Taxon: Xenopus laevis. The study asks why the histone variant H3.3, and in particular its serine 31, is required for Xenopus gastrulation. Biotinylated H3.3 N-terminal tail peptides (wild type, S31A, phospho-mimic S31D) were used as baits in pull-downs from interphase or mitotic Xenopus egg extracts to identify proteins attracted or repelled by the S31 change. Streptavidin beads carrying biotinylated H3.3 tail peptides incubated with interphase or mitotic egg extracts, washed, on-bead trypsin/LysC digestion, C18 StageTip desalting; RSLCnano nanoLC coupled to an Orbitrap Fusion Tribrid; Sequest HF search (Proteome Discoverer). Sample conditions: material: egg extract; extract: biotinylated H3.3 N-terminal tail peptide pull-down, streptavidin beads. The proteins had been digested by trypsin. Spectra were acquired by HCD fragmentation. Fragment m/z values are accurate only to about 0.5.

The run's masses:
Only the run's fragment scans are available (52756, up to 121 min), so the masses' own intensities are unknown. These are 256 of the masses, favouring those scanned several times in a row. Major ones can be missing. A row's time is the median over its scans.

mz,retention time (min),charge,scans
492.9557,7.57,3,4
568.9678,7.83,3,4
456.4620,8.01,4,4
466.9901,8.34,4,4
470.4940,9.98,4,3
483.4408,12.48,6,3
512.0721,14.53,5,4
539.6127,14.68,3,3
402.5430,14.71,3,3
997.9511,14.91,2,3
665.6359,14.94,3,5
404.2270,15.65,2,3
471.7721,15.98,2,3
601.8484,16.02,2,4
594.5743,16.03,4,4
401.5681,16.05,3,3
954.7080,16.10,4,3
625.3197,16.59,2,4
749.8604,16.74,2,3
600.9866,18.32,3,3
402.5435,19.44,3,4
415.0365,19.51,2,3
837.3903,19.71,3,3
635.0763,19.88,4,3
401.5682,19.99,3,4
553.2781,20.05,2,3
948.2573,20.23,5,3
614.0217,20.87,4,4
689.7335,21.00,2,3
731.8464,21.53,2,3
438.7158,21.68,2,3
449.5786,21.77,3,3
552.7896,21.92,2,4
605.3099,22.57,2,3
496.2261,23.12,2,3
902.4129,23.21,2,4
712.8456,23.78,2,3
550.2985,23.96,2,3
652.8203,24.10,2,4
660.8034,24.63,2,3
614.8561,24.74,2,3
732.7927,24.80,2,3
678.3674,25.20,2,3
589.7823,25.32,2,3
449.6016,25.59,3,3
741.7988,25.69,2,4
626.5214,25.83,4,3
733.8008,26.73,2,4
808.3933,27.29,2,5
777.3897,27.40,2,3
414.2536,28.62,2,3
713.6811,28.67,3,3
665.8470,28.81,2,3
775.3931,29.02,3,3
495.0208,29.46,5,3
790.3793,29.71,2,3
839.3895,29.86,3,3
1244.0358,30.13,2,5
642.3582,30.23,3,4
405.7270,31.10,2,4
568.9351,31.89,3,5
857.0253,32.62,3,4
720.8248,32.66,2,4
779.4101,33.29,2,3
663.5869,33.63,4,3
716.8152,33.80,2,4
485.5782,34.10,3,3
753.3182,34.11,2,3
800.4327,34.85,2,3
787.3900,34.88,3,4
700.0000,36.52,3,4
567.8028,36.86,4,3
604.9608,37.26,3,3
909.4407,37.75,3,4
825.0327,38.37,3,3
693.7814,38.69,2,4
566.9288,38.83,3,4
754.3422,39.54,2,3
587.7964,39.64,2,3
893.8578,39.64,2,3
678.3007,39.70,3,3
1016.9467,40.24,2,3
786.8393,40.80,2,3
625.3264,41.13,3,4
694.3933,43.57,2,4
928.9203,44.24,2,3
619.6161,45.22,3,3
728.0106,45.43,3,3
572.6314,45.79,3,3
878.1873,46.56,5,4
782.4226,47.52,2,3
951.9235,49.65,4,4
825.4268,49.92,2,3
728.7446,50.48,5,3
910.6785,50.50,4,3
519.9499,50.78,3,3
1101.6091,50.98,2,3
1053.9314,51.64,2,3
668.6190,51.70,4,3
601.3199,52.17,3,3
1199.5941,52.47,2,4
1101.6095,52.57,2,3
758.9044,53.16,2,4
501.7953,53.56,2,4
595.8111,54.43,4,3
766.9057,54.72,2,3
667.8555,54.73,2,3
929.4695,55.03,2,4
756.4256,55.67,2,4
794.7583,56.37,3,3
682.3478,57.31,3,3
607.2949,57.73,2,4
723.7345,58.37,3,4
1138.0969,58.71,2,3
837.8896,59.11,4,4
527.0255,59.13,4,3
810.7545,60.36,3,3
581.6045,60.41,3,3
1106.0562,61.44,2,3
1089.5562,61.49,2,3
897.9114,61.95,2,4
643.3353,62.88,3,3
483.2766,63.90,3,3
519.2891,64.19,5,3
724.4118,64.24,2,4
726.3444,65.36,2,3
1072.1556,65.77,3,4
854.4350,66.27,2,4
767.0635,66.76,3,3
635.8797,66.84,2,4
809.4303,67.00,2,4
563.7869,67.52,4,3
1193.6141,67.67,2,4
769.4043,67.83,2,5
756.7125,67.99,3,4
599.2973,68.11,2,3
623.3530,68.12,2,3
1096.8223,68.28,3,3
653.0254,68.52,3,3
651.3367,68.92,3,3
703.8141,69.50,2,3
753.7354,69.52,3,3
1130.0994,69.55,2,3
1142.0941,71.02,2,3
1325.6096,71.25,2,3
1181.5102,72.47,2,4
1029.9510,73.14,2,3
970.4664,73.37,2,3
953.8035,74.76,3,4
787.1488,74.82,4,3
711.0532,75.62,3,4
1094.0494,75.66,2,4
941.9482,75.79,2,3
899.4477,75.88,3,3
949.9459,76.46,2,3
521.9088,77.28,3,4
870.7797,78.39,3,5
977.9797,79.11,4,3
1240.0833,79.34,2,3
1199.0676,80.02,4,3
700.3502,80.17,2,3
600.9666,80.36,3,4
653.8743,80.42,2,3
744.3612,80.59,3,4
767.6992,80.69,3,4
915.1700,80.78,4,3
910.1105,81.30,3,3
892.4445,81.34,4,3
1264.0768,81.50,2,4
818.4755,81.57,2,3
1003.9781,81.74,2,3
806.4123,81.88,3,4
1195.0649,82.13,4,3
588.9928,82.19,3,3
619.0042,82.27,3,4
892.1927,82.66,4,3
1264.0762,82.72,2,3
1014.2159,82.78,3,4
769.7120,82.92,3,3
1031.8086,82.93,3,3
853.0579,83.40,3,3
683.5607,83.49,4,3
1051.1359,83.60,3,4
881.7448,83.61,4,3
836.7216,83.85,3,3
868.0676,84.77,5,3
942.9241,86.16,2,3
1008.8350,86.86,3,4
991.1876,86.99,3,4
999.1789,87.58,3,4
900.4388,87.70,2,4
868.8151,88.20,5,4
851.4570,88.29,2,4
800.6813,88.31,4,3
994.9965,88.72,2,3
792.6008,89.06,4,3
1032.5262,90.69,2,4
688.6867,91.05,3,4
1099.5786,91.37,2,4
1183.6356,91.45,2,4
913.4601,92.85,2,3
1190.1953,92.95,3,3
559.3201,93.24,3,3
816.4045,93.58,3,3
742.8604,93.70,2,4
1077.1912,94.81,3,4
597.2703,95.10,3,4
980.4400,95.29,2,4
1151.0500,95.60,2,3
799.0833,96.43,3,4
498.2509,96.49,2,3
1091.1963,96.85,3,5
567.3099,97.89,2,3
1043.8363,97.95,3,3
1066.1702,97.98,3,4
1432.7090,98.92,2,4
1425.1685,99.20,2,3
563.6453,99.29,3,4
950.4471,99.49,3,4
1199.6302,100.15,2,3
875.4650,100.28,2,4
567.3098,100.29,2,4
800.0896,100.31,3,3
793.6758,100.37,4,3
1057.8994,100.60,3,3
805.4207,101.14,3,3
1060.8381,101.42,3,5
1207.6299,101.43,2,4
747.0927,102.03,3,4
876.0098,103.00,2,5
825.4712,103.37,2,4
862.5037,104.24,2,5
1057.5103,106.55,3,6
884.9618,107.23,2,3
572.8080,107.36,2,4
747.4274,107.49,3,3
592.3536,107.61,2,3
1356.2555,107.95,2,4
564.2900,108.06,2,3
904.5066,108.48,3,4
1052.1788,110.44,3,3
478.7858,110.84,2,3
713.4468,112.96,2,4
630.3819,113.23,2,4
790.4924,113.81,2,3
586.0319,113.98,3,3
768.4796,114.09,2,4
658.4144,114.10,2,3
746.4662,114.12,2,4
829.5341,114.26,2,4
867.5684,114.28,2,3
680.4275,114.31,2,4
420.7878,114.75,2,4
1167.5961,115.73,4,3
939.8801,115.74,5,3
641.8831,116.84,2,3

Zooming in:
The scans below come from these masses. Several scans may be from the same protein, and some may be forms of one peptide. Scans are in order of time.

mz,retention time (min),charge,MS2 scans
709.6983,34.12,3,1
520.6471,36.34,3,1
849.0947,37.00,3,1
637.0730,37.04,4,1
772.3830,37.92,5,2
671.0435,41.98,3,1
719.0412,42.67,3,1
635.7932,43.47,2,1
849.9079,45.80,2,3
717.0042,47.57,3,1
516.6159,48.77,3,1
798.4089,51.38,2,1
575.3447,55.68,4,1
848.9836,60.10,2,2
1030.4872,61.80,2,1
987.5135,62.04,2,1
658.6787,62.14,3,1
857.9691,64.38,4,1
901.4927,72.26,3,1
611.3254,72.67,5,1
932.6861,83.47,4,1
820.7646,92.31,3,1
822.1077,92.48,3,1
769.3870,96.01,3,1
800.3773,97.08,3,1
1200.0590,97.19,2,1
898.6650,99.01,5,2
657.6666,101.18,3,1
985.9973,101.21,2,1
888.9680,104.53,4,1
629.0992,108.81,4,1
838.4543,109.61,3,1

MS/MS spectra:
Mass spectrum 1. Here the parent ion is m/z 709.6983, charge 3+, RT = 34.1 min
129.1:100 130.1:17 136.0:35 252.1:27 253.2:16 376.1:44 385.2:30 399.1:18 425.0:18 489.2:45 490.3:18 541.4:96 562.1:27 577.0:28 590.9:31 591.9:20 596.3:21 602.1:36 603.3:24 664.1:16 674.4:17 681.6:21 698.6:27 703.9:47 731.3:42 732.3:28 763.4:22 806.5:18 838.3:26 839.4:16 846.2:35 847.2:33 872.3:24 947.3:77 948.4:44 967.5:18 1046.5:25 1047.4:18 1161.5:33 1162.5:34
Identified fragments: 376.1 [y4]; 489.2 [y5 +L]; 602.1 [y6 +I]; 731.3 [y7 +E]; 846.2 [y8 +D]; 947.3 [y9 +T]; 1046.5 [y10 +V]; 1161.5 [y11 +D]; 872.3 [y17^2+]; 136.0 [b2^2+ +IR]; 385.2 [b3 +D]; 596.3 [b5 +PN]; 838.3 [b8 +QGG]; 541.4 [b10^2+ +KD]; 590.9 [b11^2+ +V]; 698.6 [b13^2+ +TD]; 763.4 [b14^2+ +E]; 252.1 [b2-18]; 1162.5 [b11-18]; 703.9 [prec-18^3+]; 490.3 [y5 isotope]; 839.4 [b8 isotope]; 1047.4 [y10 isotope]
Match: IRDPNQGGKDVTDEILSGGR
Match confidence: secure, 99%

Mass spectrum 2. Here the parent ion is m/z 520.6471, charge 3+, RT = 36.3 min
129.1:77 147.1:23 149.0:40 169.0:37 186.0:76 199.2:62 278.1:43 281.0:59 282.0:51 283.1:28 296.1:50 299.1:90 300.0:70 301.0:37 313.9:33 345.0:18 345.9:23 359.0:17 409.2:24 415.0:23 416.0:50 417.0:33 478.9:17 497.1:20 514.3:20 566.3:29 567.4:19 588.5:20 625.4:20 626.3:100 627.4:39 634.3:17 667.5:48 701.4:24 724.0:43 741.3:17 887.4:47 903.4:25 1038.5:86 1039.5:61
Identified fragments: 147.1 [y1 +K]; 416.0 [y3 +RL]; 626.3 [y5 +PL]; 741.3 [y6 +D]; 281.0 [y7^3+ +V]; 1038.5 [y9 +PT]; 588.5 [y10^2+ +H]; 667.5 [y12^2+ +SA]; 724.0 [y13^2+ +L]; 313.9 [b3 or y5^2+]; 627.4 [y5 isotope]; 1039.5 [y9 isotope]
Match: ILSAHPTVDPLRLK
Match confidence: secure, 99%

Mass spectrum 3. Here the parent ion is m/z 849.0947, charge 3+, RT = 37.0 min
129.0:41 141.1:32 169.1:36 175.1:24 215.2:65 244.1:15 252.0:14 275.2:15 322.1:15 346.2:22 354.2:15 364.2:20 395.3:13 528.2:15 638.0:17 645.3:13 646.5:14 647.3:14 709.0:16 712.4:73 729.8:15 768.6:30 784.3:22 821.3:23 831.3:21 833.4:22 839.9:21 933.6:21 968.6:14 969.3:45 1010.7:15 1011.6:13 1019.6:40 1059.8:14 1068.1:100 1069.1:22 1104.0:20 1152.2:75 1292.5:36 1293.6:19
Identified fragments: 275.2 [y2 +KK]; 1292.5 [y11]; 833.4 [y15^2+]; 969.3 [y18^2+ +ATV]; 1019.6 [y19^2+ +T]; 1068.1 [y20^2+ +P]; 712.4 [y20^3+]; 1104.0 [y21^2+ +A]; 1152.2 [y22^2+ +P]; 768.6 [y22^3+]; 129.0 [y1-18]; 322.1 [b3-18]; 215.2 [a2]; 646.5 [y5 or y18^3+]; 933.6 [y17^2+ or b10-18]; 1010.7 [y19-18^2+ or a11]; 1293.6 [y11 isotope]
Match: EIPAPTATVASSKPSMSEDELEKK
Match confidence: probable, 90%

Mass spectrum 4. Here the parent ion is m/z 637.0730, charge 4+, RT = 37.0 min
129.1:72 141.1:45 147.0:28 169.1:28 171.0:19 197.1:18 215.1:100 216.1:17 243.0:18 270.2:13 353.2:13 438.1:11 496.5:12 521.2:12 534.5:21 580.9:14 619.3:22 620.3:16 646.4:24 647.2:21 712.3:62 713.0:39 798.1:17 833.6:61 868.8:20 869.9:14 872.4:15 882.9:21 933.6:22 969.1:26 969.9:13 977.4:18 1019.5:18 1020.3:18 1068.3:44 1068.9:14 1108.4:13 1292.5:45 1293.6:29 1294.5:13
The same neutral mass as scan 3, in a different charge state and at about the same time. The peaks in common include scan 3's y11, y15^2+, y18^2+, y19^2+, y20^2+ and y20^3+.
Identified fragments: 147.0 [y1 +K]; 646.4 [y5]; 977.4 [y8 +SED]; 1108.4 [y9 +M]; 1292.5 [y11 +PS]; 798.1 [y14^2+ +SSK]; 833.6 [y15^2+ +A]; 882.9 [y16^2+ +V]; 933.6 [y17^2+ +T]; 969.1 [y18^2+ +A]; 1019.5 [y19^2+ +T]; 1068.3 [y20^2+ +P]; 712.3 [y20^3+]; 243.0 [b2 +EI]; 872.4 [y7-18]; 215.1 [a2]; 1293.6 [y11 isotope]
Match: EIPAPTATVASSKPSMSEDELEKK
Match confidence: secure, 99%

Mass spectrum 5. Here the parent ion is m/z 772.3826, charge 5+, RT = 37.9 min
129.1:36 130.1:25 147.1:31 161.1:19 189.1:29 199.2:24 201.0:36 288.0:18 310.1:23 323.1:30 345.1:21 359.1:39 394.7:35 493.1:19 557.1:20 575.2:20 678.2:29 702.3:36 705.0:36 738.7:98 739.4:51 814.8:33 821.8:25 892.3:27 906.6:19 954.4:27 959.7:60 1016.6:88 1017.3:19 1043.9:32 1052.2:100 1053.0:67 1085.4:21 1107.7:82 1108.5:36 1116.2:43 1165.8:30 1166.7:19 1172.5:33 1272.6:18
Identified fragments: 147.1 [y1 +K]; 1172.5 [y11]; 705.0 [y13^2+ +HV]; 959.7 [y18^2+]; 1016.6 [y19^2+ +N]; 678.2 [y19^3+]; 1052.2 [y20^2+ +A]; 1116.2 [y21^2+ +Q]; 1165.8 [y22^2+ +V]; 892.3 [y26^3+]; 189.1 [b2 +TS]; 575.2 [b6]; 1085.4 [b11]; 1107.7 [b23^2+]; 129.1 [y1-18]; 954.4 [y9-18]; 359.1 [b4-18]; 161.1 [a2]
Match: TSSTPTPPQSTVGSAEVQANGESVHHVTVVVRPDDGSK
Match confidence: probable, 90%

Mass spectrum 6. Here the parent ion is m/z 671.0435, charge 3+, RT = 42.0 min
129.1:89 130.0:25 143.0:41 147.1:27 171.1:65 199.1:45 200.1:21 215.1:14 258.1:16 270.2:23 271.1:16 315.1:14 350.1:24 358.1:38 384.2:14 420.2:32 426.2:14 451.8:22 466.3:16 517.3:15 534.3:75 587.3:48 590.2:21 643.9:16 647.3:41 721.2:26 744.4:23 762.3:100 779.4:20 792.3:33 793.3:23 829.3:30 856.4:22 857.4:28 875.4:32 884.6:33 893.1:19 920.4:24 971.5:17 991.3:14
Identified fragments: 147.1 [y1 +K]; 587.3 [y10^2+]; 643.9 [y11^2+ +N]; 829.3 [y15^2+]; 893.1 [y16^2+ +Q]; 426.2 [b4]; 129.1 [y1-18]; 258.1 [y2-18]; 199.1 [a2]
Match: IIQAVSLNENVQLNKAEK
Match confidence: probable, 90%

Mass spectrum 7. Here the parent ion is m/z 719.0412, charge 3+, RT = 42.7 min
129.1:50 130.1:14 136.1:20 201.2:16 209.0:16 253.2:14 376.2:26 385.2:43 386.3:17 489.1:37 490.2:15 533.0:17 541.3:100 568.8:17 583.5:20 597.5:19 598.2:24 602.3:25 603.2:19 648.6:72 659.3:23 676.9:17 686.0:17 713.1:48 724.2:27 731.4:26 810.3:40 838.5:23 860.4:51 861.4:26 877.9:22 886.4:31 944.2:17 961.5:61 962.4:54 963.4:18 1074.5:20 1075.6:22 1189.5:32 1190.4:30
Identified fragments: 376.2 [y4]; 489.1 [y5 +L]; 602.3 [y6 +I]; 731.4 [y7 +E]; 860.4 [y8 +E]; 961.5 [y9 +T]; 1074.5 [y10 +I]; 1189.5 [y11 +D]; 659.3 [y12^2+ +K]; 886.4 [y17^2+]; 385.2 [b3 +IRD]; 724.2 [b6 +PNQ]; 838.5 [b8 +GG]; 541.3 [b10^2+ +KD]; 598.2 [b11^2+ +I]; 648.6 [b12^2+ +T]; 253.2 [b2-17]; 490.2 [y5 isotope]; 861.4 [y8 isotope]; 1190.4 [y11 isotope]
Match: IRDPNQGGKDITEEILSGGR
Match confidence: secure, 99%

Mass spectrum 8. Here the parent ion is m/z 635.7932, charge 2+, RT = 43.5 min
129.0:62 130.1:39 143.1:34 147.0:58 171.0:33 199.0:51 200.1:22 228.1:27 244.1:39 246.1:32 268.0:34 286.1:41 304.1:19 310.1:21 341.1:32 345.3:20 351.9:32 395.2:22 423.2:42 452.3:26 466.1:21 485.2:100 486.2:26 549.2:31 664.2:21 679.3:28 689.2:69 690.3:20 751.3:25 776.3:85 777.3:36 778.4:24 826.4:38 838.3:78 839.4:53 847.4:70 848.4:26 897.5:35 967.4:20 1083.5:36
Identified fragments: 147.0 [y1 +K]; 246.1 [y2 +V]; 345.3 [y3 +V]; 549.2 [y5 +GF]; 664.2 [y6 +D]; 751.3 [y7 +S]; 838.3 [y8 +S]; 967.4 [y9 +E]; 304.1 [b3 +[Acetyl]-SSS]; 129.0 [y1-18]; 228.1 [y2-18]; 199.0 [b2-18]; 286.1 [b3-18]; 839.4 [y8 isotope]
Match: [Acetyl]-SSSESSDGFVVK
Match confidence: secure, 99%

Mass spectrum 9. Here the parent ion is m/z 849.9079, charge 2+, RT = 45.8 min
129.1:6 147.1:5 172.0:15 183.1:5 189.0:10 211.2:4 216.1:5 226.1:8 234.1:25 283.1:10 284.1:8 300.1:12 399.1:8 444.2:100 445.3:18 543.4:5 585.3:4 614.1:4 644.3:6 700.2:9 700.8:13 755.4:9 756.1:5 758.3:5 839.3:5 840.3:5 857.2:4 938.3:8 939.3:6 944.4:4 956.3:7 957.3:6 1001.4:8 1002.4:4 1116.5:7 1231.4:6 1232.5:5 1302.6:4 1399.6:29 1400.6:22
Identified fragments: 147.1 [y1 +K]; 234.1 [y2 +S]; 444.2 [y4 +PI]; 543.4 [y5 +V]; 644.3 [y6 +T]; 758.3 [y7 +N]; 944.4 [y8 +W]; 1001.4 [y9 +G]; 1116.5 [y10 +D]; 1231.4 [y11 +D]; 1302.6 [y12 +A]; 1399.6 [y13 +P]; 700.8 [y13^2+]; 172.0 [b2 +GN]; 300.1 [b3 +Q]; 129.1 [y1-18]; 216.1 [y2-18]; 283.1 [b3-17]; 755.4 [y14-18^2+ or b8]; 445.3 [y4 isotope]; 1002.4 [y9 isotope]; 1232.5 [y11 isotope]; 1400.6 [y13 isotope]
Match: GNQPADDGWNTVPISK
Match confidence: secure, 99%

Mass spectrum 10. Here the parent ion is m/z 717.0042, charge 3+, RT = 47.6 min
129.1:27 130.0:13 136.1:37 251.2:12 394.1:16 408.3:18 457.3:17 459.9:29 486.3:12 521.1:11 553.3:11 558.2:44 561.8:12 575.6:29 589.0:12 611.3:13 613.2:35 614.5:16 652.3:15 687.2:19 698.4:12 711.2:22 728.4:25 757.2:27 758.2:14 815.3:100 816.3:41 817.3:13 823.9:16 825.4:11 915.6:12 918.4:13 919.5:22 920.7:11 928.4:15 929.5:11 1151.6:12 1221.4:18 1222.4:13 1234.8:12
Identified fragments: 613.2 [y4]; 728.4 [y5 +D]; 815.3 [y6 +S]; 408.3 [y6^2+]; 928.4 [y7 +I]; 915.6 [y15^2+]; 457.3 [b4]; 757.2 [b7 +TAQ]; 575.6 [b10^2+ +YDD]; 1221.4 [b11 +A]; 129.1 [y1-18]; 558.2 [b5 or y9^2+]; 611.3 [b11^2+ or b6-18]; 136.1 [imm. Y]; 758.2 [b7 isotope]; 816.3 [y6 isotope]; 929.5 [y7 isotope]; 1222.4 [b11 isotope]
Match: AFTHTAQYDDAISDYFRK
Match confidence: secure, 99%

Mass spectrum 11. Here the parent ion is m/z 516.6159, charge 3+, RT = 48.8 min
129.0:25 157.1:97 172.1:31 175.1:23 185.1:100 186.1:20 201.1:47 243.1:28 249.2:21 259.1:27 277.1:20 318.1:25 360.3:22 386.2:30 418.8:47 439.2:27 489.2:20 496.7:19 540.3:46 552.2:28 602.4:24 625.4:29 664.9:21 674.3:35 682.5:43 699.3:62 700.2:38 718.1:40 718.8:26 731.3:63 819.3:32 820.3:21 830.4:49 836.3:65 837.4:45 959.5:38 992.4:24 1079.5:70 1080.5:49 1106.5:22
Identified fragments: 175.1 [y1 +R]; 439.2 [y3 +YT]; 552.2 [y4 +I]; 277.1 [y4^2+]; 699.3 [y5 +F]; 836.3 [y6 +H]; 418.8 [y6^2+]; 992.4 [y8 +GV]; 496.7 [y8^2+]; 1079.5 [y9 +S]; 540.3 [y9^2+]; 625.4 [y11^2+ +GL]; 682.5 [y12^2+ +N]; 718.1 [y13^2+ +A]; 185.1 [b2 +IA]; 259.1 [y2-17]; 157.1 [a2 or y1-18]; 837.4 [y6 isotope]; 1080.5 [y9 isotope]
Match: IANGLSGVHFIYTR
Match confidence: secure, 99%

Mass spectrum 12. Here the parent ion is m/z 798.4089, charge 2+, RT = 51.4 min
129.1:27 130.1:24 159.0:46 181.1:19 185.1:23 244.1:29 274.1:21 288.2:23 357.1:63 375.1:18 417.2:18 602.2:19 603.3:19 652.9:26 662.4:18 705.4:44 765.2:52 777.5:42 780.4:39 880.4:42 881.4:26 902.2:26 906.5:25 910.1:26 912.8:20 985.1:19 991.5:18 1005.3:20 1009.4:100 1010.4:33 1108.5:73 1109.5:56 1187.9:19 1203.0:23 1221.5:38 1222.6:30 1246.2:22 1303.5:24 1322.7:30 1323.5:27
Identified fragments: 288.2 [y2 +LR]; 417.2 [y3 +E]; 602.2 [y5 +GK]; 765.2 [y6 +Y]; 880.4 [y7 +D]; 1009.4 [y8 +E]; 1108.5 [y9 +V]; 1221.5 [y10 +L]; 1322.7 [y11 +T]; 705.4 [y12^2+ +S]; 274.1 [b2 +WS]; 375.1 [b3 +T]; 991.5 [y8-18]; 652.9 [y11-18^2+]; 357.1 [b3-18]; 881.4 [y7 isotope]; 1010.4 [y8 isotope]; 1109.5 [y9 isotope]; 1222.6 [y10 isotope]; 1323.5 [y11 isotope]
Match: WSTLVEDYGKELR
Match confidence: secure, 99%

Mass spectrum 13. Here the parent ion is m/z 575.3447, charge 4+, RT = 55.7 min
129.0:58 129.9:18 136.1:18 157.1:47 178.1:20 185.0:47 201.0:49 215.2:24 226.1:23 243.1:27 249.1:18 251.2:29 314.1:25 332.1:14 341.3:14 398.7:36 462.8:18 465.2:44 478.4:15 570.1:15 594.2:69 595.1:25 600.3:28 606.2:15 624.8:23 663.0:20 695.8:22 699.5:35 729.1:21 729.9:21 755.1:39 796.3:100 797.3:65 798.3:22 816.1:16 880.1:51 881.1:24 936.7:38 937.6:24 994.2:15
Identified fragments: 600.3 [y5]; 699.5 [y6 +V]; 796.3 [y7 +P]; 398.7 [y7^2+]; 462.8 [y8^2+ +K]; 880.1 [y15^2+]; 936.7 [y16^2+ +L]; 624.8 [y16^3+]; 729.1 [y19^3+ +AEL]; 185.0 [b2 +IA]; 314.1 [b3 +E]; 157.1 [a2]; 797.3 [y7 isotope]
Match: IAELLEEVKLVHKPVSLQPR
Match confidence: secure, 99%

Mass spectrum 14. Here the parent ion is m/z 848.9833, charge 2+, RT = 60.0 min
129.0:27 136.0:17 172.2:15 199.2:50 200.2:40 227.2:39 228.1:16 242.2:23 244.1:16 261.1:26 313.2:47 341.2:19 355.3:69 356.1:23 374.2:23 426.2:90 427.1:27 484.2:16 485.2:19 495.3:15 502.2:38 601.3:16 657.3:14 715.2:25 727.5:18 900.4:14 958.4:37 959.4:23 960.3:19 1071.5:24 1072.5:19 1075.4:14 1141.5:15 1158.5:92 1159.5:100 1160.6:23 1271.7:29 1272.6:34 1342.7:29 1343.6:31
Identified fragments: 261.1 [y2 +NK]; 374.2 [y3 +L]; 502.2 [y4 +Q]; 601.3 [y5 +V]; 715.2 [y6 +N]; 958.4 [y8 +NE]; 1071.5 [y9 +L]; 1158.5 [y10 +S]; 1271.7 [y11 +I]; 1342.7 [y12 +A]; 227.2 [b2 +II]; 355.3 [b3 +Q]; 426.2 [b4 +A]; 129.0 [y1-18]; 244.1 [y2-17]; 484.2 [y4-18]; 485.2 [y4-17]; 1141.5 [y10-17]; 199.2 [a2]; 427.1 [b4 isotope]; 959.4 [y8 isotope]; 1072.5 [y9 isotope]; 1343.6 [y12 isotope]
Match: IIQAISLNENVQLNK
Match confidence: secure, 99%

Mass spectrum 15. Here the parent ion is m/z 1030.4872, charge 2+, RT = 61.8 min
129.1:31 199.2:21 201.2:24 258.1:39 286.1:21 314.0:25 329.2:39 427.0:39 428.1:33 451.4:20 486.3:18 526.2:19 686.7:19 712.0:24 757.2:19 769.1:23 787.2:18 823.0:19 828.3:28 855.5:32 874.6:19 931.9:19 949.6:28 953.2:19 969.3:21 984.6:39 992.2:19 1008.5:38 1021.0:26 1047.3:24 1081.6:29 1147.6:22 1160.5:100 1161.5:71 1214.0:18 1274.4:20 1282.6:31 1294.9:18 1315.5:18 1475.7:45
Identified fragments: 1160.5 [y10]; 1475.7 [y13 +SDL]; 201.2 [b2 +SL]; 258.1 [b3 +G]; 486.3 [b5 +VE]; 787.2 [b8 +VSD]; 129.1 [y1-18]; 329.2 [a4]; 1161.5 [y10 isotope]
Match: SLGVEVSDLPDTNVEEDNK
Match confidence: probable, 90%

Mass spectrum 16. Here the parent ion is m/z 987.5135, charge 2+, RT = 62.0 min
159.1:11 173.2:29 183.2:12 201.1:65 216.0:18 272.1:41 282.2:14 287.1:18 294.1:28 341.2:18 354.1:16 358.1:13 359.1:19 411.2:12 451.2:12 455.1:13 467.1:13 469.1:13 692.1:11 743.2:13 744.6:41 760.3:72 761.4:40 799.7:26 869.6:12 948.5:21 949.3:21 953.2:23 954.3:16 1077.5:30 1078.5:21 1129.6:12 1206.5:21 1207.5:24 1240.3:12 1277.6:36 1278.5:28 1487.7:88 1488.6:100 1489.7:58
Identified fragments: 294.1 [y2 +FK]; 760.3 [y6]; 948.5 [y8 +ST]; 1077.5 [y9 +E]; 1206.5 [y10 +E]; 1277.6 [y11 +A]; 1487.7 [y13 +PL]; 744.6 [y13^2+]; 201.1 [b2 +SL]; 272.1 [b3 +A]; 359.1 [b4 +S]; 743.2 [y6-17]; 183.2 [b2-18]; 341.2 [b4-18]; 469.1 [b5-18]; 173.2 [a2]; 761.4 [y6 isotope]; 1078.5 [y9 isotope]; 1278.5 [y11 isotope]; 1488.6 [y13 isotope]
Match: SLASQPLAEESTPQQIFK
Match confidence: secure, 99%

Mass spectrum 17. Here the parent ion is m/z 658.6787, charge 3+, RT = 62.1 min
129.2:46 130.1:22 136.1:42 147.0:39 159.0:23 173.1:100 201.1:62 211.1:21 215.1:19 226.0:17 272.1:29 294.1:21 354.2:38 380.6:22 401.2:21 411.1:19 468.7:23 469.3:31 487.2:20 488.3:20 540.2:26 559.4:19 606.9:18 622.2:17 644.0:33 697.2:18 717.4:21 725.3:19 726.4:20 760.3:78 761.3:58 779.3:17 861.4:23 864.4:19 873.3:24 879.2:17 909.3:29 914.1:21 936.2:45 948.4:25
Same neutral mass as scan 16, at another charge and at about the same time. Shared peaks include scan 16's b2, b3, y2, y6 and y8.
Identified fragments: 147.0 [y1 +K]; 294.1 [y2 +F]; 760.3 [y6]; 380.6 [y6^2+]; 861.4 [y7 +T]; 948.4 [y8 +S]; 201.1 [b2 +SL]; 272.1 [b3 +A]; 487.2 [b5 +SQ]; 173.1 [a2]
Match: SLASQPLAEESTPQQIFK
Match confidence: secure, 99%

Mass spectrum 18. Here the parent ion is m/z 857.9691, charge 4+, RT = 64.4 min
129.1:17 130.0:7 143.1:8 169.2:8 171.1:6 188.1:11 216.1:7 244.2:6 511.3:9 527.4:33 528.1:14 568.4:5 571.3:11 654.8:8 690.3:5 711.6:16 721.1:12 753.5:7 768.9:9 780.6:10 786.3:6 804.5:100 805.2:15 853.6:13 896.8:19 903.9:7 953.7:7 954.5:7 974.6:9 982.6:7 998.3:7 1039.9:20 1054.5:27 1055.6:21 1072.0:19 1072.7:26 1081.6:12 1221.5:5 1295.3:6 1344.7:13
Identified fragments: 527.4 [y5]; 1054.5 [y10]; 903.9 [y17^2+]; 953.7 [y18^2+ +V]; 974.6 [y27^3+]; 1039.9 [y29^3+ +PV]; 1072.0 [y30^3+ +P]; 216.1 [b2 +NT]; 129.1 [y1-18]; 1072.7 [y20-18^2+]; 188.1 [a2]; 853.6 [prec-18^4+]; 1055.6 [y10 isotope]
Match: NTPPVTSLQVTEKQVEIKEGPVPVSEDPVAIK
Match confidence: probable, 90%

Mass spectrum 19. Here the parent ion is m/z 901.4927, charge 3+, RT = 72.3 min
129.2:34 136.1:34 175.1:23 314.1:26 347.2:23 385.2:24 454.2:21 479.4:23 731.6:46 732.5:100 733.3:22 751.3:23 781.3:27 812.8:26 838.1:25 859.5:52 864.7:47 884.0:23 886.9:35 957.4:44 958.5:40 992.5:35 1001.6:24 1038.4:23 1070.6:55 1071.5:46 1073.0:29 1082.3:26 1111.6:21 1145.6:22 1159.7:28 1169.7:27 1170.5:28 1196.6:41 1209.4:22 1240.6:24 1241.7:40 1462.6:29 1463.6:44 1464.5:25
Identified fragments: 347.2 [y3 +LSK]; 1145.6 [y10]; 1462.6 [y13 +PGY]; 731.6 [y13^2+]; 314.1 [b3 +IIS]; 957.4 [b9]; 479.4 [b9^2+]; 1070.6 [b10 +I]; 1169.7 [b11 +V]; 1240.6 [b12 +A]; 1001.6 [b19^2+]; 129.2 [y1-18]; 992.5 [b19-18^2+]; 136.1 [imm. Y]; 1071.5 [b10 isotope]
Match: IISREVSDGIVAPGYEDEALKILSK
Match confidence: probable, 90%

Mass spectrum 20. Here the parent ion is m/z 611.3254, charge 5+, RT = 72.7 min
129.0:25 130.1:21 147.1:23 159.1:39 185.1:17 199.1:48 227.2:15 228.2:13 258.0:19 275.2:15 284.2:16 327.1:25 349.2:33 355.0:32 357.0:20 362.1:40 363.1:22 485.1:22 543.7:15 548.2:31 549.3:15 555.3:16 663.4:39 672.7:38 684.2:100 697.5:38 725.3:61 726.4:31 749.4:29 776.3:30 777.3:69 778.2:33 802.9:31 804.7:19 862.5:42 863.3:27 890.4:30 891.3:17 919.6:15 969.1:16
Identified fragments: 147.1 [y1 +K]; 275.2 [y2 +Q]; 362.1 [y3 +S]; 548.2 [y4 +W]; 663.4 [y5 +D]; 777.3 [y6 +N]; 890.4 [y7 +L]; 555.3 [b5]; 725.3 [b7 +GI]; 862.5 [b15^2+]; 684.2 [b18^3+ +PND]; 129.0 [y1-18]; 159.1 [imm. W]; 549.3 [y4 isotope]; 726.4 [b7 isotope]; 778.2 [y6 isotope]; 891.3 [y7 isotope]
Match: VDRLAGIINFQRPKDPNDLLNDWSQK
Match confidence: probable, 90%

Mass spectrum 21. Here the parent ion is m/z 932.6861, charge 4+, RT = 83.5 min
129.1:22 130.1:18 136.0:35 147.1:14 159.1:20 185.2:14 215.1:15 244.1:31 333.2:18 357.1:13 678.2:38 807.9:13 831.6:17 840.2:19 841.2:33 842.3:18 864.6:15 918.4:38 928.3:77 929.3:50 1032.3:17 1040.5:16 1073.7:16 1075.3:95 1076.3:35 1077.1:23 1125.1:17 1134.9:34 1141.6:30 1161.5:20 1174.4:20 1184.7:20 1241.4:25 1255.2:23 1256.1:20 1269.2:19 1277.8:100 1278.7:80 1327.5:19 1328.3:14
Identified fragments: 147.1 [y1 +K]; 333.2 [y3 +GE]; 678.2 [y6 +SEE]; 841.2 [y7 +Y]; 928.3 [y8 +S]; 1075.3 [y9 +F]; 1174.4 [y10 +V]; 1277.8 [b23^2+]; 1327.5 [b24^2+ +V]; 357.1 [b3-18]; 1161.5 [b10-18]; 1125.1 [b20-18^2+]; 1040.5 [b18^2+ or b28-18^3+]; 136.0 [imm. Y]; 159.1 [imm. W]; 842.3 [y7 isotope]; 929.3 [y8 isotope]; 1076.3 [y9 isotope]
Match: WSTLVEDYGKELREGSLDSTATDVFSYSEEGEK
Match confidence: probable, 90%

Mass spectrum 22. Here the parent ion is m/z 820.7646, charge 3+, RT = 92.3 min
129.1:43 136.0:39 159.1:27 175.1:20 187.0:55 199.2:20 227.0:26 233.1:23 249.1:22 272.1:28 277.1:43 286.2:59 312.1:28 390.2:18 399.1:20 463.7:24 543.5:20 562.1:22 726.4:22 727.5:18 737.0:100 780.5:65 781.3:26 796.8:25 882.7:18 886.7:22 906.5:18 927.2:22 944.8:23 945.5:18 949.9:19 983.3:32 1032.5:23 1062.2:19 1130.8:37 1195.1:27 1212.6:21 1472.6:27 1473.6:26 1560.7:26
Identified fragments: 175.1 [y1 +R]; 312.1 [y2 +H]; 726.4 [y6]; 983.3 [y8 +EQ]; 1212.6 [y10 +DN]; 1472.6 [y12 +PY]; 737.0 [y12^2+]; 780.5 [y13^2+ +S]; 949.9 [y16^2+ +IIL]; 187.0 [b2 +SV]; 286.2 [b3 +V]; 399.1 [b4 +L]; 562.1 [b5 +Y]; 543.5 [b10^2+]; 159.1 [a2]; 136.0 [imm. Y]; 1473.6 [y12 isotope]
Match: SVVLYIILSPYDNEQSDLVHR
Match confidence: secure, 99%

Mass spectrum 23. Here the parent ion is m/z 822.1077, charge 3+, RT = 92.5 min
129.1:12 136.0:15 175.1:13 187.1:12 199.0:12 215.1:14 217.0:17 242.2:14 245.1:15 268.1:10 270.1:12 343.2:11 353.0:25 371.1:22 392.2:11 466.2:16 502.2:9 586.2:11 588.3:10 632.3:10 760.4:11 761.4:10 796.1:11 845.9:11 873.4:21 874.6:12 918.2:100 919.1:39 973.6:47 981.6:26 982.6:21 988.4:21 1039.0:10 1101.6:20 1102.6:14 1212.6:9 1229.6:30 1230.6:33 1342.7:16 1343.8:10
Identified fragments: 175.1 [y1 +R]; 632.3 [y5]; 760.4 [y6 +Q]; 873.4 [y7 +I]; 988.4 [y8 +D]; 1101.6 [y9 +L]; 1229.6 [y10 +Q]; 1342.7 [y11 +L]; 796.1 [y13^2+ +FT]; 918.2 [y15^2+ +PF]; 1039.0 [y17^2+ +LQ]; 217.0 [b2 +ES]; 502.2 [b5 +ATL]; 1212.6 [y10-17]; 199.0 [b2-18]; 371.1 [b4-18]; 270.1 [b3-18 or y2-18]; 874.6 [y7 isotope]; 1102.6 [y9 isotope]; 1343.8 [y11 isotope]
Match: ESATLQPFFTLQLDIQSEKIR
Match confidence: secure, 99%

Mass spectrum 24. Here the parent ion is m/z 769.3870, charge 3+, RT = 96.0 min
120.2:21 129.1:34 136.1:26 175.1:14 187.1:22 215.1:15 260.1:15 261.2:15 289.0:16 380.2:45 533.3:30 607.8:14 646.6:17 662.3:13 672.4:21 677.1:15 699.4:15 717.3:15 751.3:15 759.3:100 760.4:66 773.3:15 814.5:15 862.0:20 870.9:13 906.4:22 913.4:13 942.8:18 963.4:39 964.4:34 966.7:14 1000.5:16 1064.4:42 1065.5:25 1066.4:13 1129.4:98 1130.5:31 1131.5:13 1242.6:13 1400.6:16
Identified fragments: 175.1 [y1 +R]; 289.0 [y3 +GG]; 533.3 [y5 +ML]; 662.3 [y6 +E]; 759.3 [y7 +P]; 380.2 [y7^2+]; 906.4 [y8 +F]; 963.4 [y9 +G]; 1064.4 [y10 +T]; 187.1 [b2 +DA]; 699.4 [b7]; 913.4 [b9 +DV]; 1129.4 [b11 +SE]; 1242.6 [b12 +I]; 672.4 [b13^2+ +T]; 1400.6 [b14 +G]; 215.1 [y2-17]; 1000.5 [b19-18^2+ or b10]; 120.2 [imm. F]; 1065.5 [y10 isotope]; 1130.5 [b11 isotope]
Match: DAGLSVRDVSEITGFPEMLGGR
Match confidence: secure, 99%

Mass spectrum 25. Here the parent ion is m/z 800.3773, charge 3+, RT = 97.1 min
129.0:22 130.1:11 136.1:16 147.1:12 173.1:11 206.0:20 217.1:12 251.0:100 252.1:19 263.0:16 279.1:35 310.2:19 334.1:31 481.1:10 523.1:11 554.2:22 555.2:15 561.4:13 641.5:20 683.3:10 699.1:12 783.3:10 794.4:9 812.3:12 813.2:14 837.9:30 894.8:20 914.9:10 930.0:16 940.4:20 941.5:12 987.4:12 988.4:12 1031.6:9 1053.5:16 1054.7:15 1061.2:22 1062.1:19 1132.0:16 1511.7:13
Identified fragments: 147.1 [y1 +K]; 310.2 [y2 +Y]; 554.2 [y4 +PF]; 683.3 [y5 +E]; 812.3 [y6 +E]; 940.4 [y7 +K]; 1053.5 [y8 +I]; 699.1 [y11^2+ +EDV]; 1511.7 [y12 +D]; 837.9 [y13^2+ +Y]; 894.8 [y14^2+ +L]; 930.0 [y15^2+ +A]; 987.4 [y16^2+ +D]; 1061.2 [y17^2+ +F]; 279.1 [b2 +MF]; 129.0 [y1-18]; 523.1 [b4-18]; 251.0 [a2]; 914.9 [b15-17^2+ or b15-18^2+]; 136.1 [imm. Y]; 941.5 [y7 isotope]
Match: MFFDALYDEDVIKEEPFYK
Match confidence: secure, 99%

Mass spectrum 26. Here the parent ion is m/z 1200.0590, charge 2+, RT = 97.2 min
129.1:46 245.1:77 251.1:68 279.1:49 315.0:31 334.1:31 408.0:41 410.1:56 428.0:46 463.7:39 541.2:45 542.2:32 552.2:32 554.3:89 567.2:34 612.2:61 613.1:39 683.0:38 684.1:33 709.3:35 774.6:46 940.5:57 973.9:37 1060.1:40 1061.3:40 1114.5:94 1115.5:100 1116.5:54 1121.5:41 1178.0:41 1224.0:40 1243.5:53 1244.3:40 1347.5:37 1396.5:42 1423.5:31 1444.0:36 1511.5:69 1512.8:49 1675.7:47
The same neutral mass as scan 25, in a different charge state and at about the same time. The peaks in common include scan 25's b2, y4, y7, y12 and y17^2+.
Identified fragments: 554.3 [y4]; 940.5 [y7 +KEE]; 1511.5 [y12]; 1061.3 [y17^2+]; 279.1 [b2 +MF]; 541.2 [b4 +FD]; 612.2 [b5 +A]; 129.1 [y1-18]; 1114.5 [b9-18]; 251.1 [a2]
Match: MFFDALYDEDVIKEEPFYK
Match confidence: probable, 90%

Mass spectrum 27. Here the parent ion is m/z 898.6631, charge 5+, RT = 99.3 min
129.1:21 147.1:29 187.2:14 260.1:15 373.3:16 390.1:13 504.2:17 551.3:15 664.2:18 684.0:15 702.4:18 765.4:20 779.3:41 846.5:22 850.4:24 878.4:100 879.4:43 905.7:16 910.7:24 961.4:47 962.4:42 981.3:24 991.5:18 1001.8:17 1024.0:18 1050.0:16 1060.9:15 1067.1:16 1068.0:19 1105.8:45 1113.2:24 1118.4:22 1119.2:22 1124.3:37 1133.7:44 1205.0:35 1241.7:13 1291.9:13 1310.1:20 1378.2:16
Identified fragments: -
Match: no reliable match

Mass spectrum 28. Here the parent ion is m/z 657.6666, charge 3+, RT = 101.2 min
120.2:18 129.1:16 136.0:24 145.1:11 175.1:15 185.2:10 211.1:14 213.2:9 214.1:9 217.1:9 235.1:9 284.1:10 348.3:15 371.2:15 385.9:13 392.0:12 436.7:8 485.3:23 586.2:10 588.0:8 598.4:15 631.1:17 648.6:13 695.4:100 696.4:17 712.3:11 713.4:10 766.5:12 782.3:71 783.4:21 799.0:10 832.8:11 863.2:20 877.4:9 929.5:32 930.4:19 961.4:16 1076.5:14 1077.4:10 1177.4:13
Identified fragments: 175.1 [y1 +R]; 371.2 [y3 +PV]; 485.3 [y4 +N]; 598.4 [y5 +L]; 695.4 [y6 +P]; 348.3 [y6^2+]; 782.3 [y7 +S]; 392.0 [y7^2+]; 929.5 [y8 +F]; 1076.5 [y9 +F]; 1177.4 [y10 +T]; 631.1 [b6]; 284.1 [b3-18]; 586.2 [b10-18^2+]; 145.1 [a2]; 136.0 [imm. Y]; 696.4 [y6 isotope]; 783.4 [y7 isotope]; 930.4 [y8 isotope]; 1077.4 [y9 isotope]
Match: ATETDIYTFFSPLNPVR
Match confidence: secure, 99%

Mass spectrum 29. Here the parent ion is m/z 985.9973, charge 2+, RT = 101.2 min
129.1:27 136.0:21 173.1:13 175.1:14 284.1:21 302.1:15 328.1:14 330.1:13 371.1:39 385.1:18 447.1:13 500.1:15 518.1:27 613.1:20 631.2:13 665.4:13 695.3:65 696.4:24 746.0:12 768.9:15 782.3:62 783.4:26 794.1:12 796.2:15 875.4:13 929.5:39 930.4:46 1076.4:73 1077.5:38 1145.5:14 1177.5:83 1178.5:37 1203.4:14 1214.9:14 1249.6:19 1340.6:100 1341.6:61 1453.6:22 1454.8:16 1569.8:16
The same neutral mass as scan 28, in a different charge state and at about the same time. The peaks in common include scan 28's b6, y1, y3, y6, y7, y8, y9 and y10.
Identified fragments: 175.1 [y1 +R]; 371.1 [y3 +PV]; 695.3 [y6 +PLN]; 782.3 [y7 +S]; 929.5 [y8 +F]; 1076.4 [y9 +F]; 1177.5 [y10 +T]; 1340.6 [y11 +Y]; 1453.6 [y12 +I]; 173.1 [b2 +AT]; 302.1 [b3 +E]; 518.1 [b5 +TD]; 631.2 [b6 +I]; 794.1 [b7 +Y]; 284.1 [b3-18]; 385.1 [b4-18]; 500.1 [b5-18]; 613.1 [b6-18]; 136.0 [imm. Y]; 696.4 [y6 isotope]; 783.4 [y7 isotope]; 1077.5 [y9 isotope]; 1178.5 [y10 isotope]; 1341.6 [y11 isotope]; 1454.8 [y12 isotope]
Match: ATETDIYTFFSPLNPVR
Match confidence: secure, 99%

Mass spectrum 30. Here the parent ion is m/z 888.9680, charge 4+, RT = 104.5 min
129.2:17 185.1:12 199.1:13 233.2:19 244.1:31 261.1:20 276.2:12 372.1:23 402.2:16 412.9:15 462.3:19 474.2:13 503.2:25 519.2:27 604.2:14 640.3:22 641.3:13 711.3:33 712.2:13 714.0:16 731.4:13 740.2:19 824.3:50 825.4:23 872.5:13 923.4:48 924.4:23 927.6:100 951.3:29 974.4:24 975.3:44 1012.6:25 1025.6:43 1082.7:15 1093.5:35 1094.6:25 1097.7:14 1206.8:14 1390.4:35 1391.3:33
Identified fragments: 402.2 [y3 +NLR]; 503.2 [y4 +T]; 640.3 [y5 +H]; 711.3 [y6 +A]; 824.3 [y7 +L]; 412.9 [y7^2+]; 923.4 [y8 +V]; 462.3 [y8^2+]; 1093.5 [y10 +GI]; 1206.8 [y11 +L]; 1097.7 [y20^2+]; 1390.4 [y27^2+]; 974.4 [y29^3+ +AA]; 244.1 [b3 +SGV]; 372.1 [b4 +Q]; 519.2 [b5 +F]; 604.2 [a6 or y11^2+]; 712.2 [y6 isotope]; 825.4 [y7 isotope]; 924.4 [y8 isotope]; 1094.6 [y10 isotope]
Match: SGVQFIAAPSGSAADKVVIDSCNELGIVLAHTNLR
Match confidence: probable, 90%

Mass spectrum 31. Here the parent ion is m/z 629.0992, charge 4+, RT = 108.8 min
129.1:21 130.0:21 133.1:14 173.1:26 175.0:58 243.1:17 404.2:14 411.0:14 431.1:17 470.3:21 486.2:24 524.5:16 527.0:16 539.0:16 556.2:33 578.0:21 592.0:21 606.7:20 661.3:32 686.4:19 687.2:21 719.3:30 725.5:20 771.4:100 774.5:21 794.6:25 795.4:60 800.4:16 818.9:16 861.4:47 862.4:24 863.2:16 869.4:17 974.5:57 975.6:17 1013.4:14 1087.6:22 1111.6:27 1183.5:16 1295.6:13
Identified fragments: 404.2 [y3 +QTR]; 661.3 [y5 +EK]; 774.5 [y6 +L]; 861.4 [y7 +S]; 974.5 [y8 +L]; 1087.6 [y9 +L]; 771.4 [y13^2+]; 1295.6 [b12-18]; 175.0 [y1 or a2]; 862.4 [y7 isotope]; 975.6 [y8 isotope]
Match: MAGEGRLQEVIEILLSLEKQTR
Match confidence: probable, 90%

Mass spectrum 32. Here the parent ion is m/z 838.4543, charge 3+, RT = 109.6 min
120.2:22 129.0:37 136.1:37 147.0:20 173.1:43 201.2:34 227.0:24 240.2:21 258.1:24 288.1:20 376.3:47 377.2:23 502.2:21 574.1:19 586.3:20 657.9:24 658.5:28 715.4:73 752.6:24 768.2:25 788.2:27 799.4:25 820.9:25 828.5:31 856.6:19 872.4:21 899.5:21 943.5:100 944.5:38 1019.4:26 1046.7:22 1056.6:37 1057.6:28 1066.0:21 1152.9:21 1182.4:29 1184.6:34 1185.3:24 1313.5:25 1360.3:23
Identified fragments: 502.2 [y4]; 658.5 [y6 +GV]; 715.4 [y7 +G]; 828.5 [y8 +I]; 943.5 [y9 +D]; 1056.6 [y10 +I]; 1184.6 [y11 +Q]; 1313.5 [y12 +E]; 201.2 [b2 +TV]; 586.3 [b7]; 173.1 [a2]; 288.1 [y2 or b3]; 944.5 [y9 isotope]; 1057.6 [y10 isotope]
Match: TVSAAGVTVEDAVEQIDIGGVTLLR
Match confidence: probable, 90%

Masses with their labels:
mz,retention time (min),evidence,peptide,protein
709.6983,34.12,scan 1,IRDPNQGGKDVTDEILSGGR,a variant or close relative of eif4g1.L
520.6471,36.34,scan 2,ILSAHPTVDPLRLK,b4
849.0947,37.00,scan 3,EIPAPTATVASSKPSMSEDELEKK,eif4g1.L
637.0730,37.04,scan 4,EIPAPTATVASSKPSMSEDELEKK,eif4g1.L
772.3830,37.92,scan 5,TSSTPTPPQSTVGSAEVQANGESVHHVTVVVRPDDGSK,a variant or close relative of eif4g1.L
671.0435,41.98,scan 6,IIQAVSLNENVQLNKAEK,a variant or close relative of eif4g1.L
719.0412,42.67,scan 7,IRDPNQGGKDITEEILSGGR,eif4g1.L
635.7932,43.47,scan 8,[Acetyl]-SSSESSDGFVVK,hnrnph1.L
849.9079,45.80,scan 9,GNQPADDGWNTVPISK,a variant or close relative of eif4g1.L
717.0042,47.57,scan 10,AFTHTAQYDDAISDYFRK,atic.L
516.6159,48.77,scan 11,IANGLSGVHFIYTR,a variant or close relative of hnrnph1.L
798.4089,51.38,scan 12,WSTLVEDYGKELR,Psmd12
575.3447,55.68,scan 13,IAELLEEVKLVHKPVSLQPR,usp10-a
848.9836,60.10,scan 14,IIQAISLNENVQLNK,eif4g1.L
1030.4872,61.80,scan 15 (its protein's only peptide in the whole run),SLGVEVSDLPDTNVEEDNK,bcap31.L (rests on one peptide)
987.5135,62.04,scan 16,SLASQPLAEESTPQQIFK,eif4g1.L
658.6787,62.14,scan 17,SLASQPLAEESTPQQIFK,eif4g1.L
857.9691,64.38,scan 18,NTPPVTSLQVTEKQVEIKEGPVPVSEDPVAIK,usp10-a
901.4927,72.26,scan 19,IISREVSDGIVAPGYEDEALKILSK,atic.L
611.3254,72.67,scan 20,VDRLAGIINFQRPKDPNDLLNDWSQK,Psmd12
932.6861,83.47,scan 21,WSTLVEDYGKELREGSLDSTATDVFSYSEEGEK,Psmd12
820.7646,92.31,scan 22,SVVLYIILSPYDNEQSDLVHR,a variant or close relative of Psmd12
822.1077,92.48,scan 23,ESATLQPFFTLQLDIQSEKIR,usp10-a (or a close relative)
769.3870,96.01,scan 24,DAGLSVRDVSEITGFPEMLGGR,atic.L
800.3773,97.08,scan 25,MFFDALYDEDVIKEEPFYK,eif4g1.L
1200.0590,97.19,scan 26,MFFDALYDEDVIKEEPFYK,eif4g1.L
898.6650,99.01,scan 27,not assigned,-
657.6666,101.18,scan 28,ATETDIYTFFSPLNPVR,hnrnph1.L
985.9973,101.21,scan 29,ATETDIYTFFSPLNPVR,hnrnph1.L
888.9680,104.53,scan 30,SGVQFIAAPSGSAADKVVIDSCNELGIVLAHTNLR,atic.L
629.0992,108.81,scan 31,MAGEGRLQEVIEILLSLEKQTR,Psmd12
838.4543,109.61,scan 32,TVSAAGVTVEDAVEQIDIGGVTLLR,atic.L

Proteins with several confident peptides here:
- Scans 1, 3, 4, 5, 6, 7, 9, 14, 16, 17, 25 and 26: 9 peptides of Eukaryotic Translation initiation factor 4 gamma 1 isoform X1 (eif4g1.L, A0A8J0V8H5) or of its close relatives.
- Scans 8, 11, 28 and 29: 3 peptides of Heterogeneous nuclear ribonucleoprotein H1 L homeolog (hnrnph1.L, Q6DD57) or of its close relatives.
- Scans 10, 19, 24, 30 and 32: 5 peptides of Bifunctional purine biosynthesis protein ATIC (atic.L, Q3KQ54). These scans cover residues 41-62, 107-131, 176-193, 330-354 and 551-585 of its 589 residues.
- Scans 12, 20, 21, 22 and 31: 5 peptides of 26S proteasome non-ATPase regulatory subunit 12 (Psmd12, Q7ZTL2) or of its close relatives.
- Scans 13, 18 and 23: 3 peptides of Ubiquitin carboxyl-terminal hydrolase 10-A (usp10-a, Q2NL57). These scans cover residues 357-408 and 614-634 of its 791 residues. 1 of the peptides could also come from a close relative.